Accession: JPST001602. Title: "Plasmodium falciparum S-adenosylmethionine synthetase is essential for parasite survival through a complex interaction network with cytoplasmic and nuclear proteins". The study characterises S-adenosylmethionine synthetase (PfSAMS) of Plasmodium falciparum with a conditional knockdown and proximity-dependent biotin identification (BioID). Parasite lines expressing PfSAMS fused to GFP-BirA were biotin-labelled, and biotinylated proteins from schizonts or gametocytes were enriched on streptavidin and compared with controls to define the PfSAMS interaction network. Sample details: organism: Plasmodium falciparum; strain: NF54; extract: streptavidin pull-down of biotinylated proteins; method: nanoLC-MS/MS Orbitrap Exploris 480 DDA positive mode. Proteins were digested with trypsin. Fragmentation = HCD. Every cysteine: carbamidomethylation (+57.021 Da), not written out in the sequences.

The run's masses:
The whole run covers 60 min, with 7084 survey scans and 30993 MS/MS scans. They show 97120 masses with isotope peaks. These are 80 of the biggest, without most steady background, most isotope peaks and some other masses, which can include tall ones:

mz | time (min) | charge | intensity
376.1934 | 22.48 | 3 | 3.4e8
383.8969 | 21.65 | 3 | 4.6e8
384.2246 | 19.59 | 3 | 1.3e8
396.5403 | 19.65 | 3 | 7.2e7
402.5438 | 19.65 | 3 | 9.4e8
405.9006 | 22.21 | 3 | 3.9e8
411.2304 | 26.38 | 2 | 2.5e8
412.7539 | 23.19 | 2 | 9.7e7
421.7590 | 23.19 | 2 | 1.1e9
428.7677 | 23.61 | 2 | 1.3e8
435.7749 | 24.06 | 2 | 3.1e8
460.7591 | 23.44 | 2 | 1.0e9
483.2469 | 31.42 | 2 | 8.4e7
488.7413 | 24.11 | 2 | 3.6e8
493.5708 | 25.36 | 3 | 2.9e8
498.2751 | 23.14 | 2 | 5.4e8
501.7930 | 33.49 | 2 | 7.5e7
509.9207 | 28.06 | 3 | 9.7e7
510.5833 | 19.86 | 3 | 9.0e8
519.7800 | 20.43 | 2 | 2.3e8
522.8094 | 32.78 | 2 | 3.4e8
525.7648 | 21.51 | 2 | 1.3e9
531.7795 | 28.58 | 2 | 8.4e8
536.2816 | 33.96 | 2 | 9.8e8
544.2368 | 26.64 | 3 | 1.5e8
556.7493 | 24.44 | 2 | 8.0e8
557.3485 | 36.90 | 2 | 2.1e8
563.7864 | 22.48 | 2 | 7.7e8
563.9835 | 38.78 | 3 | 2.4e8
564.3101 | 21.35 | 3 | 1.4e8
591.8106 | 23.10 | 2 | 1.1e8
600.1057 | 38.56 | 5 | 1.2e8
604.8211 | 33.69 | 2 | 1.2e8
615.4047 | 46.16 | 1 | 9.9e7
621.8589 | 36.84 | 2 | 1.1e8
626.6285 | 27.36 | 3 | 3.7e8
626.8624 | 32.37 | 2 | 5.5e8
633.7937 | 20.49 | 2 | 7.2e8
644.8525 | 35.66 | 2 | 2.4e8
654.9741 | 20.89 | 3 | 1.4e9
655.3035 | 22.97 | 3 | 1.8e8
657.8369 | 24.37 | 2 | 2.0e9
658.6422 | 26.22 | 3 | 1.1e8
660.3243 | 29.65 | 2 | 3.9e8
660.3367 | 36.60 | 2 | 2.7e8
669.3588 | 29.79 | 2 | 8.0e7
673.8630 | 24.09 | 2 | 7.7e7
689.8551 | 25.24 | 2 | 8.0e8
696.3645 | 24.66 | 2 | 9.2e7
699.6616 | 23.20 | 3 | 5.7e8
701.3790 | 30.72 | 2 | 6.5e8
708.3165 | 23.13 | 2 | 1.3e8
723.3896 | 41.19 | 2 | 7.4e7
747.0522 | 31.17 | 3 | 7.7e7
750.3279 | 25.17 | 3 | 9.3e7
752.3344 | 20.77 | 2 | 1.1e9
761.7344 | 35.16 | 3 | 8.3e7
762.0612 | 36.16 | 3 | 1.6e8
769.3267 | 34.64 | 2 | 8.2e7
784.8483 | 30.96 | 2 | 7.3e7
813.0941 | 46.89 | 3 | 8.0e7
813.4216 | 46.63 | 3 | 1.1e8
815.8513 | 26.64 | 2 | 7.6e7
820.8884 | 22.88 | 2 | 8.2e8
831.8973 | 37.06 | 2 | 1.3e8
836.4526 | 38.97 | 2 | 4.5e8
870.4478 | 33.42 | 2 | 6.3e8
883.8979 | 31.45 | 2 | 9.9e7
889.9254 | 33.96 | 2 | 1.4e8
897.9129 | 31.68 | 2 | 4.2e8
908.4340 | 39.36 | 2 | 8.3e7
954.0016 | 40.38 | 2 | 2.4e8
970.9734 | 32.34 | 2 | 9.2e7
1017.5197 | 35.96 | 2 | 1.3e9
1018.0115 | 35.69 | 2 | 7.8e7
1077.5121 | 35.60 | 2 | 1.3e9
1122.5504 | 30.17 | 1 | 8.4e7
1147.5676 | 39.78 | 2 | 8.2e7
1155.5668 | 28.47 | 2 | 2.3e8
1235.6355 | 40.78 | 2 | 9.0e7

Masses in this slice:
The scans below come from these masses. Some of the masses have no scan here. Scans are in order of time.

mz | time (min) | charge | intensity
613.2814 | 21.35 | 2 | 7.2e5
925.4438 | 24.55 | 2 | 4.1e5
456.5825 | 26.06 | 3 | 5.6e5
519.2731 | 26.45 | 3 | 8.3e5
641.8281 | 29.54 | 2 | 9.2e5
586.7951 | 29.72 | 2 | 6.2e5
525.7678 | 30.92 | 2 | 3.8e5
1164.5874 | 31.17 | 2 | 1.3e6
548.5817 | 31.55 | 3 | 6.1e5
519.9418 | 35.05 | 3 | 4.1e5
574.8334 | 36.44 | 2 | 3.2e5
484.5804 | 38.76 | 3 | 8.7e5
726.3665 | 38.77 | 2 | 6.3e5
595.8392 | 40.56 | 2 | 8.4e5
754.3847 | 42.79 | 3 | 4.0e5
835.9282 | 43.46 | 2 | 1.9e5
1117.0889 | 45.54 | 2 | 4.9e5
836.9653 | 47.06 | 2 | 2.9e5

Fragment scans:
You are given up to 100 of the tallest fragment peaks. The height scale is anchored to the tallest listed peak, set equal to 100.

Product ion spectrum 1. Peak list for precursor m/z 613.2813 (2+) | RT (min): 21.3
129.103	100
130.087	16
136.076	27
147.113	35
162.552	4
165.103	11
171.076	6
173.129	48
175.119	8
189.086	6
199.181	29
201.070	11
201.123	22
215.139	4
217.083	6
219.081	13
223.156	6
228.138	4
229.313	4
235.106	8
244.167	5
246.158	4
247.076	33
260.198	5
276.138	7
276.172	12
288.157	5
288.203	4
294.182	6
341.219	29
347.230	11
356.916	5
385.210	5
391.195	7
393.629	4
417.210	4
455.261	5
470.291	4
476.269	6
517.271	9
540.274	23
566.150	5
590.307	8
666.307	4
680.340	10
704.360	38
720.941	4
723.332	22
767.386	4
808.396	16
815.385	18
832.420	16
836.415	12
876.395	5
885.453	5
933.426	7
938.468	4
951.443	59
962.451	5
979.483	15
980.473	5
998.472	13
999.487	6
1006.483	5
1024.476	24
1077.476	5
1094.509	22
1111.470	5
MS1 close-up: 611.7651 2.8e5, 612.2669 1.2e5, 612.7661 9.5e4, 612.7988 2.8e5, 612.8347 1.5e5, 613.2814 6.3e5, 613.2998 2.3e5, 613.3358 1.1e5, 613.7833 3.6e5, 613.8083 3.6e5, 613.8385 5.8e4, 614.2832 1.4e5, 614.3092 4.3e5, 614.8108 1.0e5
Fragment ions:
ion	m/z
y1-H2O	129.103
y1-NH3	130.087
y1	147.113
a2	219.081
b2	247.076
y2	260.198
y3	347.230
y4	476.269
y5	590.307
y6	704.360
y7-NH3	815.385
y7	832.420
y8-NH3	962.451
y8	979.483
y9-NH3	1077.476
y9	1094.509
ID: MDFQNNESLK [confident, 99%]

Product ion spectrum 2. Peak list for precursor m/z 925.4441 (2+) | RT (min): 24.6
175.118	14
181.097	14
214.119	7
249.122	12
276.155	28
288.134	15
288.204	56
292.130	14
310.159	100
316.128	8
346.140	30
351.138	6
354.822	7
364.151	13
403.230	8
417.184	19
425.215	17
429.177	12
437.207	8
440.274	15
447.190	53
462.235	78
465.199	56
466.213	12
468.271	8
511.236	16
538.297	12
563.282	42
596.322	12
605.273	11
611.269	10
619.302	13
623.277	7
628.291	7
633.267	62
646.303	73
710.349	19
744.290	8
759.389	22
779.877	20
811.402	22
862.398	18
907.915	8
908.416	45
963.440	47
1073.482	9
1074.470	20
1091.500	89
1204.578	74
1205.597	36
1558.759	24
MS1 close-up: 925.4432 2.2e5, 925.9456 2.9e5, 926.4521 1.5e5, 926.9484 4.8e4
Fragment ions: none
ID: none found

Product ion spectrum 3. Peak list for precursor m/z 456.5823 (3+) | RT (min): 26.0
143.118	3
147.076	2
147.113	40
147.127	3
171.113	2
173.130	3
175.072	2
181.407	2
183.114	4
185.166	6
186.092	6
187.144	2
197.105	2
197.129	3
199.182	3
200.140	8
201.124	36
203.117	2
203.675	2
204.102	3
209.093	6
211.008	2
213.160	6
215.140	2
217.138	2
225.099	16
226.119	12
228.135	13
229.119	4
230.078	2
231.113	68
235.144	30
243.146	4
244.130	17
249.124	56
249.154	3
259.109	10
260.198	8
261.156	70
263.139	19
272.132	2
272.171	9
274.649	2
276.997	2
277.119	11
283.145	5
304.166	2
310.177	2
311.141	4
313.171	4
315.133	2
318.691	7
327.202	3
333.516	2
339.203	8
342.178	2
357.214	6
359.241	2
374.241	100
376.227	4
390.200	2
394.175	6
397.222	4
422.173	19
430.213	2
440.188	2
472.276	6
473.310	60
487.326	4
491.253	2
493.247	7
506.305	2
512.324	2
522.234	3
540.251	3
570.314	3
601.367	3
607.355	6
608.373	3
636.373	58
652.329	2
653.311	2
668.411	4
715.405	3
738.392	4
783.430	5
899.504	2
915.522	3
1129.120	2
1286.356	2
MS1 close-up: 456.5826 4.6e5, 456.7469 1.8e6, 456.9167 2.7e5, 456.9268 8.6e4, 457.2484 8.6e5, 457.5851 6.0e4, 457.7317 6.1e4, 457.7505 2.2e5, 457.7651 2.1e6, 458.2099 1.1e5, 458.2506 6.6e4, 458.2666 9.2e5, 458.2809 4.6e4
Fragment ions:
ion	m/z
y1	147.113
a2	201.124
b2	229.119
y2	260.198
int INN	342.178
y3-NH3	357.214
y3	374.241
y4	487.326
b5-H2O	522.234
y10++	570.314
y5	601.367
y6	715.405
y8	915.522
ID: DLSHSINNINLK [confident, 99%]

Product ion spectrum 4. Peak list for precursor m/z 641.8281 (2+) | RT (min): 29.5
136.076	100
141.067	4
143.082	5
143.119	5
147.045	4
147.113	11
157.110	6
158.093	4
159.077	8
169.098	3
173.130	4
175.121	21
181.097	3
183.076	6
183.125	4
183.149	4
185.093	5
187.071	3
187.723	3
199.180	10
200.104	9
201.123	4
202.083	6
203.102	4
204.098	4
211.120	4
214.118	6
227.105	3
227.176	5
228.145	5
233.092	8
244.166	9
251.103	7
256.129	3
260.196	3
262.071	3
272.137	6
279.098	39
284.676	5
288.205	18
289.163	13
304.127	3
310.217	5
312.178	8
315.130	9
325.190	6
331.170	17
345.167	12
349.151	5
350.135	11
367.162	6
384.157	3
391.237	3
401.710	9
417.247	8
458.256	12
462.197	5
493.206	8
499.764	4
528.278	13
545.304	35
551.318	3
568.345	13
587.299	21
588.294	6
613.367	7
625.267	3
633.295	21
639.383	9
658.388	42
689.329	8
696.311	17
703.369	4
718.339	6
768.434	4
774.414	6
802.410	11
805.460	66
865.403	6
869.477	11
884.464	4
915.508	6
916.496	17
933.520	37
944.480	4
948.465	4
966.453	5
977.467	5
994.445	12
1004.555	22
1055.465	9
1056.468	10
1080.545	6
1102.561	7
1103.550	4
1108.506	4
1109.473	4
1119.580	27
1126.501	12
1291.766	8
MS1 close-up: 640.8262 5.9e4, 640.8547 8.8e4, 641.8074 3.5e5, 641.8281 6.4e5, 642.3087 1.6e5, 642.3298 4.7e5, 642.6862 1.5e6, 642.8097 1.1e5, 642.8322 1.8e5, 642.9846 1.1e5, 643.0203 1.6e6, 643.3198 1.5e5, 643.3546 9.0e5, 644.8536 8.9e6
Fragment ions:
ion	m/z
immonium Y	136.076
y1-H2O	157.110
y1-NH3	158.093
int N[+0.9840]A-CO	159.077
y1	175.121
int N[+0.9840]A	187.071
int AQ	200.104
a2	251.103
b2-NH3	262.071
b2	279.098
y2	288.205
int N[+0.9840]AQ	315.130
b3	350.135
y3	417.247
y7-H2O++	458.256
int N[+0.9840]AQF	462.197
y4-NH3	528.278
y4	545.304
b5	625.267
y5	658.388
y6	805.460
y7-H2O	915.508
y7-NH3	916.496
y7	933.520
y8	1004.555
y9-NH3	1102.561
y9	1119.580
ID: YN[+0.9840]AQFIQEIR [confident, 99%]

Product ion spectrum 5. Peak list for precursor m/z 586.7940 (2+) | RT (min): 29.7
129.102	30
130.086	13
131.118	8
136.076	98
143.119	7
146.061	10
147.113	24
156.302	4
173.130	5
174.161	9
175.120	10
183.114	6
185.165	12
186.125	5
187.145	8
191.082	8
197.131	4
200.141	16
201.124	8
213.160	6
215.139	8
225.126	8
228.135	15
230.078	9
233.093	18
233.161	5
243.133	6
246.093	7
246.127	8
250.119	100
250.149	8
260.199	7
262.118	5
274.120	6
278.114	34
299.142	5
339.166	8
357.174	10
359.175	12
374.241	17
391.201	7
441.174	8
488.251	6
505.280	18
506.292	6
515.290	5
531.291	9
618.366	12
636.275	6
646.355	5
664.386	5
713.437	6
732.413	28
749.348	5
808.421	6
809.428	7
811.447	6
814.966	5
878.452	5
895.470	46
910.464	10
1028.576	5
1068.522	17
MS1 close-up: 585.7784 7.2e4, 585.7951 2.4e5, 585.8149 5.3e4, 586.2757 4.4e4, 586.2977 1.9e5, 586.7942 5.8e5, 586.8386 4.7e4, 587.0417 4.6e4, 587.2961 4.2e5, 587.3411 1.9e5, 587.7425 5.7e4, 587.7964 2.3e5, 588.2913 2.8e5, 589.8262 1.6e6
Fragment ions:
ion	m/z
y1-H2O	129.102
y1-NH3	130.086
immonium Y	136.076
y1	147.113
int NI-CO	200.141
int NI	228.135
int MN	246.093
a2	250.119
y2	260.199
b2	278.114
int NIM	359.175
y3	374.241
int YNI	391.201
b3	441.174
y4-NH3	488.251
y4	505.280
y5	618.366
y6	732.413
y7-NH3	878.452
y7	895.470
ID: NYYNIMNIK [confident, 99%]

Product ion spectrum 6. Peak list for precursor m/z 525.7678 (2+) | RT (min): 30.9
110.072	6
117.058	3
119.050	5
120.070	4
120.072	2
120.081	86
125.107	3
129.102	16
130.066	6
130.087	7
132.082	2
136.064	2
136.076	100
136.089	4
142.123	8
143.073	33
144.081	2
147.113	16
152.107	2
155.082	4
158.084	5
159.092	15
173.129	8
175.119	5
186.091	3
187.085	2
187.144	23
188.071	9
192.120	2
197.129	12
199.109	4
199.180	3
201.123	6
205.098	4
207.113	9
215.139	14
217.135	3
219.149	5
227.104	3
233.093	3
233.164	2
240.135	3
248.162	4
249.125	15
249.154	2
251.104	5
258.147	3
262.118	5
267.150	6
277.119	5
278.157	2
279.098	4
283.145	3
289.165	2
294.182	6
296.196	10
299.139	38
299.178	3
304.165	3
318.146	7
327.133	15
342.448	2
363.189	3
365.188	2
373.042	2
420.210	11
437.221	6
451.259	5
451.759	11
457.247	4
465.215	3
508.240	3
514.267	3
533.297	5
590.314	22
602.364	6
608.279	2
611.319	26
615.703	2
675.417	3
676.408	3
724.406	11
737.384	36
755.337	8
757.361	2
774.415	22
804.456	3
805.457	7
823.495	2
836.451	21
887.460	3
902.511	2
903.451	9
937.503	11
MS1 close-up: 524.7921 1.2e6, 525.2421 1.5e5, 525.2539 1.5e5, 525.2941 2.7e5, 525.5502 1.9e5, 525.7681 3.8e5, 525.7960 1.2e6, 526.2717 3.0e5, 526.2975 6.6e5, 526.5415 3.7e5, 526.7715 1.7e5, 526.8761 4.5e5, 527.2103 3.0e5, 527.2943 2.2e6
Fragment ions:
ion	m/z
immonium F	120.081
y1-H2O	129.102
y1-NH3	130.087
immonium Y	136.076
y1	147.113
y4-NH3++	249.125
y2	294.182
a2	299.139
int PGY	318.146
b2	327.133
y3	457.247
int PGYF	465.215
y4	514.267
y5	611.319
y6	724.406
b6	757.361
y7	887.460
ID: YYLPGYFK [confident, 99%]

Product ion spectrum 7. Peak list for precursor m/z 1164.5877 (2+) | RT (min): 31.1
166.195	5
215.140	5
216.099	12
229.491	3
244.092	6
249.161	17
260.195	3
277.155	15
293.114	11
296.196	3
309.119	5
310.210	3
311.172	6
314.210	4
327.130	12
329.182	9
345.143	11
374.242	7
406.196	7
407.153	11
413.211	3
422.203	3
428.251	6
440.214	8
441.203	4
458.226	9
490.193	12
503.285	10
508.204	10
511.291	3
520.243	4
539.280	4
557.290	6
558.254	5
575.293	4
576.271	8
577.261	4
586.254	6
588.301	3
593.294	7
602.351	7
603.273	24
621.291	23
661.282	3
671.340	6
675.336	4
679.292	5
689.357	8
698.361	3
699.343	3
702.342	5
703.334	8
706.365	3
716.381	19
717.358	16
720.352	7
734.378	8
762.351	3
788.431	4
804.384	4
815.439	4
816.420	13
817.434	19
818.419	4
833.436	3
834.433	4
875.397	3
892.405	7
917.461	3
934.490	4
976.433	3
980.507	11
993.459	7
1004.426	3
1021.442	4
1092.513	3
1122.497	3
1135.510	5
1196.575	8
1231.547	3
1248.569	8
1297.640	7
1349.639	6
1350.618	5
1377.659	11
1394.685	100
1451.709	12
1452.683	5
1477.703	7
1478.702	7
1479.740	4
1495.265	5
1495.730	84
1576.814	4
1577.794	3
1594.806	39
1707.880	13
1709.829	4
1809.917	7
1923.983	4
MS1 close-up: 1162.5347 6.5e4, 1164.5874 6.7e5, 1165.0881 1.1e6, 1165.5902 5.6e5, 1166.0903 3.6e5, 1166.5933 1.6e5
Fragment ions:
ion	m/z
int TL	215.140
int NT	216.099
int EN	244.092
a2	249.161
y2	260.195
b2	277.155
int YE	293.114
int TLV-H2O	296.196
int NTL-H2O	311.172
int TLV	314.210
int ENT-H2O	327.130
int NTL	329.182
int ENT	345.143
y3	374.242
b3	406.196
int NTLV	428.251
int ENTL	458.226
y4	503.285
int YENT	508.204
b4	520.243
a5	593.294
y5	602.351
b5-H2O	603.273
b5	621.291
int PTSEYT	679.292
y6	716.381
b6-NH3	717.358
b6	734.378
b7-H2O	815.439
b7-NH3	816.420
y7	817.434
b7	833.436
b7 M+1	834.433
b8-NH3	917.461
b8	934.490
y8	980.507
y9-NH3	1092.513
y10	1196.575
y11	1297.640
y12-NH3	1377.659
y12	1394.685
y13-H2O	1477.703
y13-NH3	1478.702
y13	1495.730
y14-H2O	1576.814
y14-NH3	1577.794
y14	1594.806
y15	1707.880
ID: IYENTLVTPTSEYTNVENIK [confident, 99%]

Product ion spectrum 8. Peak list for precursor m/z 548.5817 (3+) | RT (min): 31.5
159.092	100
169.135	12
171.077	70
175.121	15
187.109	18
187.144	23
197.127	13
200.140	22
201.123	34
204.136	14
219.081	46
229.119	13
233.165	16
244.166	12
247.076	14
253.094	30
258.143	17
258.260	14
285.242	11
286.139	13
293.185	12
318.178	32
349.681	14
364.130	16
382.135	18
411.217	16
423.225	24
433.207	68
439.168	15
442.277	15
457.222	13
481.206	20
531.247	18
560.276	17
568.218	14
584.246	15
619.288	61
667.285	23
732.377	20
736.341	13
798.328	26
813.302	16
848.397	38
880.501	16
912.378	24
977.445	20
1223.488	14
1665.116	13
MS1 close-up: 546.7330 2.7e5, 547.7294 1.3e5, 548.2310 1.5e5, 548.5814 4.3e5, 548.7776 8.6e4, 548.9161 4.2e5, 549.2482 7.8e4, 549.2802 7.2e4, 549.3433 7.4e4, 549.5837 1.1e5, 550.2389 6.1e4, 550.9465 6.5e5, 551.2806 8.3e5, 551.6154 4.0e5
Fragment ions:
ion	m/z
immonium W	159.092
y2-NH3	187.109
a2	201.123
y2	204.136
b2	229.119
int DH	253.094
y3	318.178
int EDH-H2O	364.130
int EDH	382.135
y4	433.207
b4	481.206
int EDHW	568.218
y5	619.288
b5	667.285
y6	732.377
b6	798.328
b7	912.378
y8	977.445
ID: VEDHWMNLWDNGK [confident, 99%]

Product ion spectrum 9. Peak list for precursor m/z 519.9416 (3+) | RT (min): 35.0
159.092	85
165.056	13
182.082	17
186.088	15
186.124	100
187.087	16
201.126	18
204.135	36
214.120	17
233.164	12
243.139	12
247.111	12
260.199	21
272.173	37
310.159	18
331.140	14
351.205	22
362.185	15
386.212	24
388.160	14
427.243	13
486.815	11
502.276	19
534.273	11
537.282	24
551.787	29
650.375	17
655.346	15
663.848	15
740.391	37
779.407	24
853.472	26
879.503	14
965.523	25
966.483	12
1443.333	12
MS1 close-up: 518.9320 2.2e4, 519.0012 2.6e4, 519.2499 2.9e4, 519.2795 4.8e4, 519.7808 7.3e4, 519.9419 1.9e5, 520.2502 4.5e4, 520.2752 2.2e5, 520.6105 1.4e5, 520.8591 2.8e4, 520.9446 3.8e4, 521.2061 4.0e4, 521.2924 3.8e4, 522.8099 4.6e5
Fragment ions:
ion	m/z
immonium W	159.092
a2	186.124
y2	204.135
b2	214.120
y3	351.205
y4	537.282
y9++	551.787
y5	650.375
y11-H2O++	663.848
b7	779.407
y8	965.523
ID: NVELHSVELWFGK [confident, 99%]

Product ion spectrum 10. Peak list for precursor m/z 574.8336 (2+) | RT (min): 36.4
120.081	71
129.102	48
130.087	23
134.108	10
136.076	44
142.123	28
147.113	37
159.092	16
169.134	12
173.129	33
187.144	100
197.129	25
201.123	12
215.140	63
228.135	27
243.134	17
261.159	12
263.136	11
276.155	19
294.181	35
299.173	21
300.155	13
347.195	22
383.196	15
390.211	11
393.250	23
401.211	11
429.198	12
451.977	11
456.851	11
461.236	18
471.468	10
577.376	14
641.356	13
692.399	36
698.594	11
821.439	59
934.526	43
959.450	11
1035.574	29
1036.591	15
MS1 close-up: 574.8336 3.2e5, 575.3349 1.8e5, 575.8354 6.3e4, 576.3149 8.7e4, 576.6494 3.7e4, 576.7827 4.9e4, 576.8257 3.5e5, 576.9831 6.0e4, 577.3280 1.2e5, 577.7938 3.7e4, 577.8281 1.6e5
Fragment ions:
ion	m/z
immonium F	120.081
y1-H2O	129.102
y1-NH3	130.087
y1	147.113
a2	187.144
b2-H2O	197.129
b2	215.140
int LE	243.134
y2	294.181
int DAI	300.155
y3	393.250
int LEDA	429.198
y5	577.376
y6	692.399
y7	821.439
y8	934.526
y9	1035.574
ID: LTLEDAIVFK [confident, 99%]

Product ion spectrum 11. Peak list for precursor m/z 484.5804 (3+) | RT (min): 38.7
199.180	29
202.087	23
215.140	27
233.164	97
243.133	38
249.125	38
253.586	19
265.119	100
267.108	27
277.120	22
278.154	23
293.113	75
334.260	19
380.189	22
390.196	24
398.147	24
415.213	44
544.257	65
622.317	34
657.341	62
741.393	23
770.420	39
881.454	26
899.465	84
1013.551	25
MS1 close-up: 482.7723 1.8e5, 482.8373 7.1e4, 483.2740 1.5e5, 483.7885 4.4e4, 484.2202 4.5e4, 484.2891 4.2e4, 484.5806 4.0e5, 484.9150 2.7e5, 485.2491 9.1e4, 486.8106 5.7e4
Fragment ions:
ion	m/z
int IE-CO	215.140
int IE	243.133
int EF-CO	249.125
a2	265.119
int EH	267.108
int EF	277.120
y2	278.154
b2	293.113
int EHM	398.147
y3	415.213
y4	544.257
y5	657.341
y6	770.420
y7-H2O	881.454
y7	899.465
ID: YEFIELIEHMK [confident, 99%]

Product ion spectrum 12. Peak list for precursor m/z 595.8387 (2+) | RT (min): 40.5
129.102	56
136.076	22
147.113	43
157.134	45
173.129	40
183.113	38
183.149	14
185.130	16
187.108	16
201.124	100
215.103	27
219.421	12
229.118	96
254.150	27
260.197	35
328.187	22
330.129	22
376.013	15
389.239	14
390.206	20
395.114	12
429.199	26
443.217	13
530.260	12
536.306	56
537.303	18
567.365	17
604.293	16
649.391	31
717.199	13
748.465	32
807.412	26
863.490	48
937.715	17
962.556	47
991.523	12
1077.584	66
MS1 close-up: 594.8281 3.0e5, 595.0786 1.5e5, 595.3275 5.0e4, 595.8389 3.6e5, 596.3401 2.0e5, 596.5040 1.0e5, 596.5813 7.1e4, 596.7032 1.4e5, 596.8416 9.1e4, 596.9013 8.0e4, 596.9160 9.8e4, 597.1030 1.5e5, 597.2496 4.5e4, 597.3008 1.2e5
Fragment ions:
ion	m/z
y1-H2O	129.102
y1	147.113
int DV-CO	187.108
a2	201.124
int DV	215.103
b2	229.118
y2	260.197
b3	328.187
int DVD	330.129
y3	389.239
int DVDV	429.199
b4	443.217
y4	536.306
y5	649.391
y6	748.465
y7	863.490
y8	962.556
y9	1077.584
ID: IDVDVIFEIK [confident, 99%]

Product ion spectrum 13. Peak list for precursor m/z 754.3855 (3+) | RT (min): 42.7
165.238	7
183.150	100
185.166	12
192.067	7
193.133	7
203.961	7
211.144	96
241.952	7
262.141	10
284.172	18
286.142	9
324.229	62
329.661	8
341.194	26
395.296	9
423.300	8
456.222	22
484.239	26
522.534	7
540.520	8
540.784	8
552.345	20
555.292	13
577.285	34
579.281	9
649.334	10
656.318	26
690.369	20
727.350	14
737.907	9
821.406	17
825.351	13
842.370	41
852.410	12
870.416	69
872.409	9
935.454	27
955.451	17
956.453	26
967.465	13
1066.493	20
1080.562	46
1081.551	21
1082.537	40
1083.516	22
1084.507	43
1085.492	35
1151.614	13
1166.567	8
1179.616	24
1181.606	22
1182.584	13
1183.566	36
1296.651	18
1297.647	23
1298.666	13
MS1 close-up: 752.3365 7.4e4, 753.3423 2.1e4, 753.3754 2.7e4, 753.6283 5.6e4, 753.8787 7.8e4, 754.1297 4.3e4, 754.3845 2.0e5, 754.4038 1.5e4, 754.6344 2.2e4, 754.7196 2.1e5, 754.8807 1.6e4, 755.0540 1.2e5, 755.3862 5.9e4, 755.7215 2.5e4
Fragment ions:
ion	m/z
y2	262.141
b8++	484.239
b9++	540.784
y5	577.285
b5	656.318
y6	690.369
y7	821.406
b7-H2O	852.410
b7	870.416
y8	935.454
b8	967.465
b9	1080.562
y9	1082.537
b10	1179.616
y10	1181.606
ID: RLPCEVDPLVFNMISDIDK [confident, 99%]

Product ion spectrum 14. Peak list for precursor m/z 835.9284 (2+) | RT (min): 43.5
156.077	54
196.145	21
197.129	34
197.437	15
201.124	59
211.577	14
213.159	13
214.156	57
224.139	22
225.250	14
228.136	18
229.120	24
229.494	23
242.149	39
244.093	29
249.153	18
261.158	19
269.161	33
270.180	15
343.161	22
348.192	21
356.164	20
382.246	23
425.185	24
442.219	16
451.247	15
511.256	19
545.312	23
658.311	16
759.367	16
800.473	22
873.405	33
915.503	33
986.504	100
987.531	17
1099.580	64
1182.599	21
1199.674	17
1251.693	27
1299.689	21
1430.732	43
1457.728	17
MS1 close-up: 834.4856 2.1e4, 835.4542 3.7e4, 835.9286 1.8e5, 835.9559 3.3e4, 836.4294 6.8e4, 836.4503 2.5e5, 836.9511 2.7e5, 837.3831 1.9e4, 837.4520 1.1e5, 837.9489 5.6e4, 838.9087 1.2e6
Fragment ions:
ion	m/z
a2	197.129
y2	261.158
y3	348.192
y4	511.256
y5	658.311
y6	759.367
y7	873.405
y8	986.504
y9	1099.580
y11	1299.689
ID: [-17.0265]-QLM[+15.9949]SLIINTFYSNK [confident, 99%]

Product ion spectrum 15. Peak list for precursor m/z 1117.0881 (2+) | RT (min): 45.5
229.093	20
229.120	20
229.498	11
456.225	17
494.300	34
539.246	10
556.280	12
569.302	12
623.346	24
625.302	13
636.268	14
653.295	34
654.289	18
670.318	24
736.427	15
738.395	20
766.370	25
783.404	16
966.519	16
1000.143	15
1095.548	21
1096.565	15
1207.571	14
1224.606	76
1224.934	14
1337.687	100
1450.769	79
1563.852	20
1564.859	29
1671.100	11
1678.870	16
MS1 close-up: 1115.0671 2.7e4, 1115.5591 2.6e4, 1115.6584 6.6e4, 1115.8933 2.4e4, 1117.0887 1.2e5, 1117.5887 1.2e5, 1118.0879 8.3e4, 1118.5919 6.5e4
Fragment ions:
ion	m/z
int NN	229.093
b2	229.120
int NNNL	456.225
y4	494.300
b5-NH3	539.246
b5	556.280
y5	623.346
b6-NH3	653.295
b6	670.318
y6	736.427
b7-NH3	766.370
b7	783.404
y8	966.519
y10-NH3	1207.571
y10	1224.606
y11	1337.687
y12	1450.769
y13	1563.852
y13 M+1	1564.859
ID: IDVNNNLIIEETEIESFLK [confident, 99%]

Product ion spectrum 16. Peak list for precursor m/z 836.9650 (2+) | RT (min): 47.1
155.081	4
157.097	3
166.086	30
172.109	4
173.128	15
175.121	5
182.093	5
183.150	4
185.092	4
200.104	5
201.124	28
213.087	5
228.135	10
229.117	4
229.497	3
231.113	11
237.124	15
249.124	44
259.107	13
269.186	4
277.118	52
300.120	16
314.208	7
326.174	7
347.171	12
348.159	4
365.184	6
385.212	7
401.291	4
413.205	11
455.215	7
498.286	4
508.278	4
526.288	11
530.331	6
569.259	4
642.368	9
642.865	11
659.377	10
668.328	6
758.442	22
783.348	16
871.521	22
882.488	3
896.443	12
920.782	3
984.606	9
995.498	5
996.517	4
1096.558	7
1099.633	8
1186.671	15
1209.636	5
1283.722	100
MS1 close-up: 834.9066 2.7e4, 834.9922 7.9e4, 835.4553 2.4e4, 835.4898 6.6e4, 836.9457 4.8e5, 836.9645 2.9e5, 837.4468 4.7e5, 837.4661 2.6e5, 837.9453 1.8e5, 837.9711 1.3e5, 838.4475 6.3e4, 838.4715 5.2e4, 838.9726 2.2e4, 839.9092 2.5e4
Fragment ions:
ion	m/z
int PS-CO	157.097
y1	175.121
int PS	185.092
int DL-CO	201.124
int DL	229.117
a2	249.124
b2-H2O	259.107
b2	277.118
int PSD	300.120
y3	401.291
int IPSD	413.205
int PSDLL	526.288
y4	530.331
y11++	642.368
y11++ M+1	642.865
y5	659.377
y6	758.442
y7	871.521
y8	984.606
y9	1099.633
y10	1186.671
y11	1283.722
ID: EFIPSDLLVEEILR [confident, 99%]

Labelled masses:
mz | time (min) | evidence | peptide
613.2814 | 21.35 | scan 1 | MDFQNNESLK
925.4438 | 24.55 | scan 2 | unlabelled
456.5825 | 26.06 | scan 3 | DLSHSINNINLK
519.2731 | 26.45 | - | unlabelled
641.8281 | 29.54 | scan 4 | YN[+0.9840]AQFIQEIR
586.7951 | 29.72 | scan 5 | NYYNIMNIK
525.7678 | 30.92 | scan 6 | YYLPGYFK
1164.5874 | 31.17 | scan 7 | IYENTLVTPTSEYTNVENIK
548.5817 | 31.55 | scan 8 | VEDHWMNLWDNGK
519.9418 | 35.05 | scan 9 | NVELHSVELWFGK
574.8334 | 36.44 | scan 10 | LTLEDAIVFK
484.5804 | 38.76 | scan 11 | YEFIELIEHMK
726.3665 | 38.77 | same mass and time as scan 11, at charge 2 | YEFIELIEHMK
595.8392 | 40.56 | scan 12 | IDVDVIFEIK
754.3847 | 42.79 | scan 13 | RLPCEVDPLVFNMISDIDK
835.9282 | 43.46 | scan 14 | [-17.0265]-QLM[+15.9949]SLIINTFYSNK
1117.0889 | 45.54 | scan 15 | IDVNNNLIIEETEIESFLK
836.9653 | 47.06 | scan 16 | EFIPSDLLVEEILR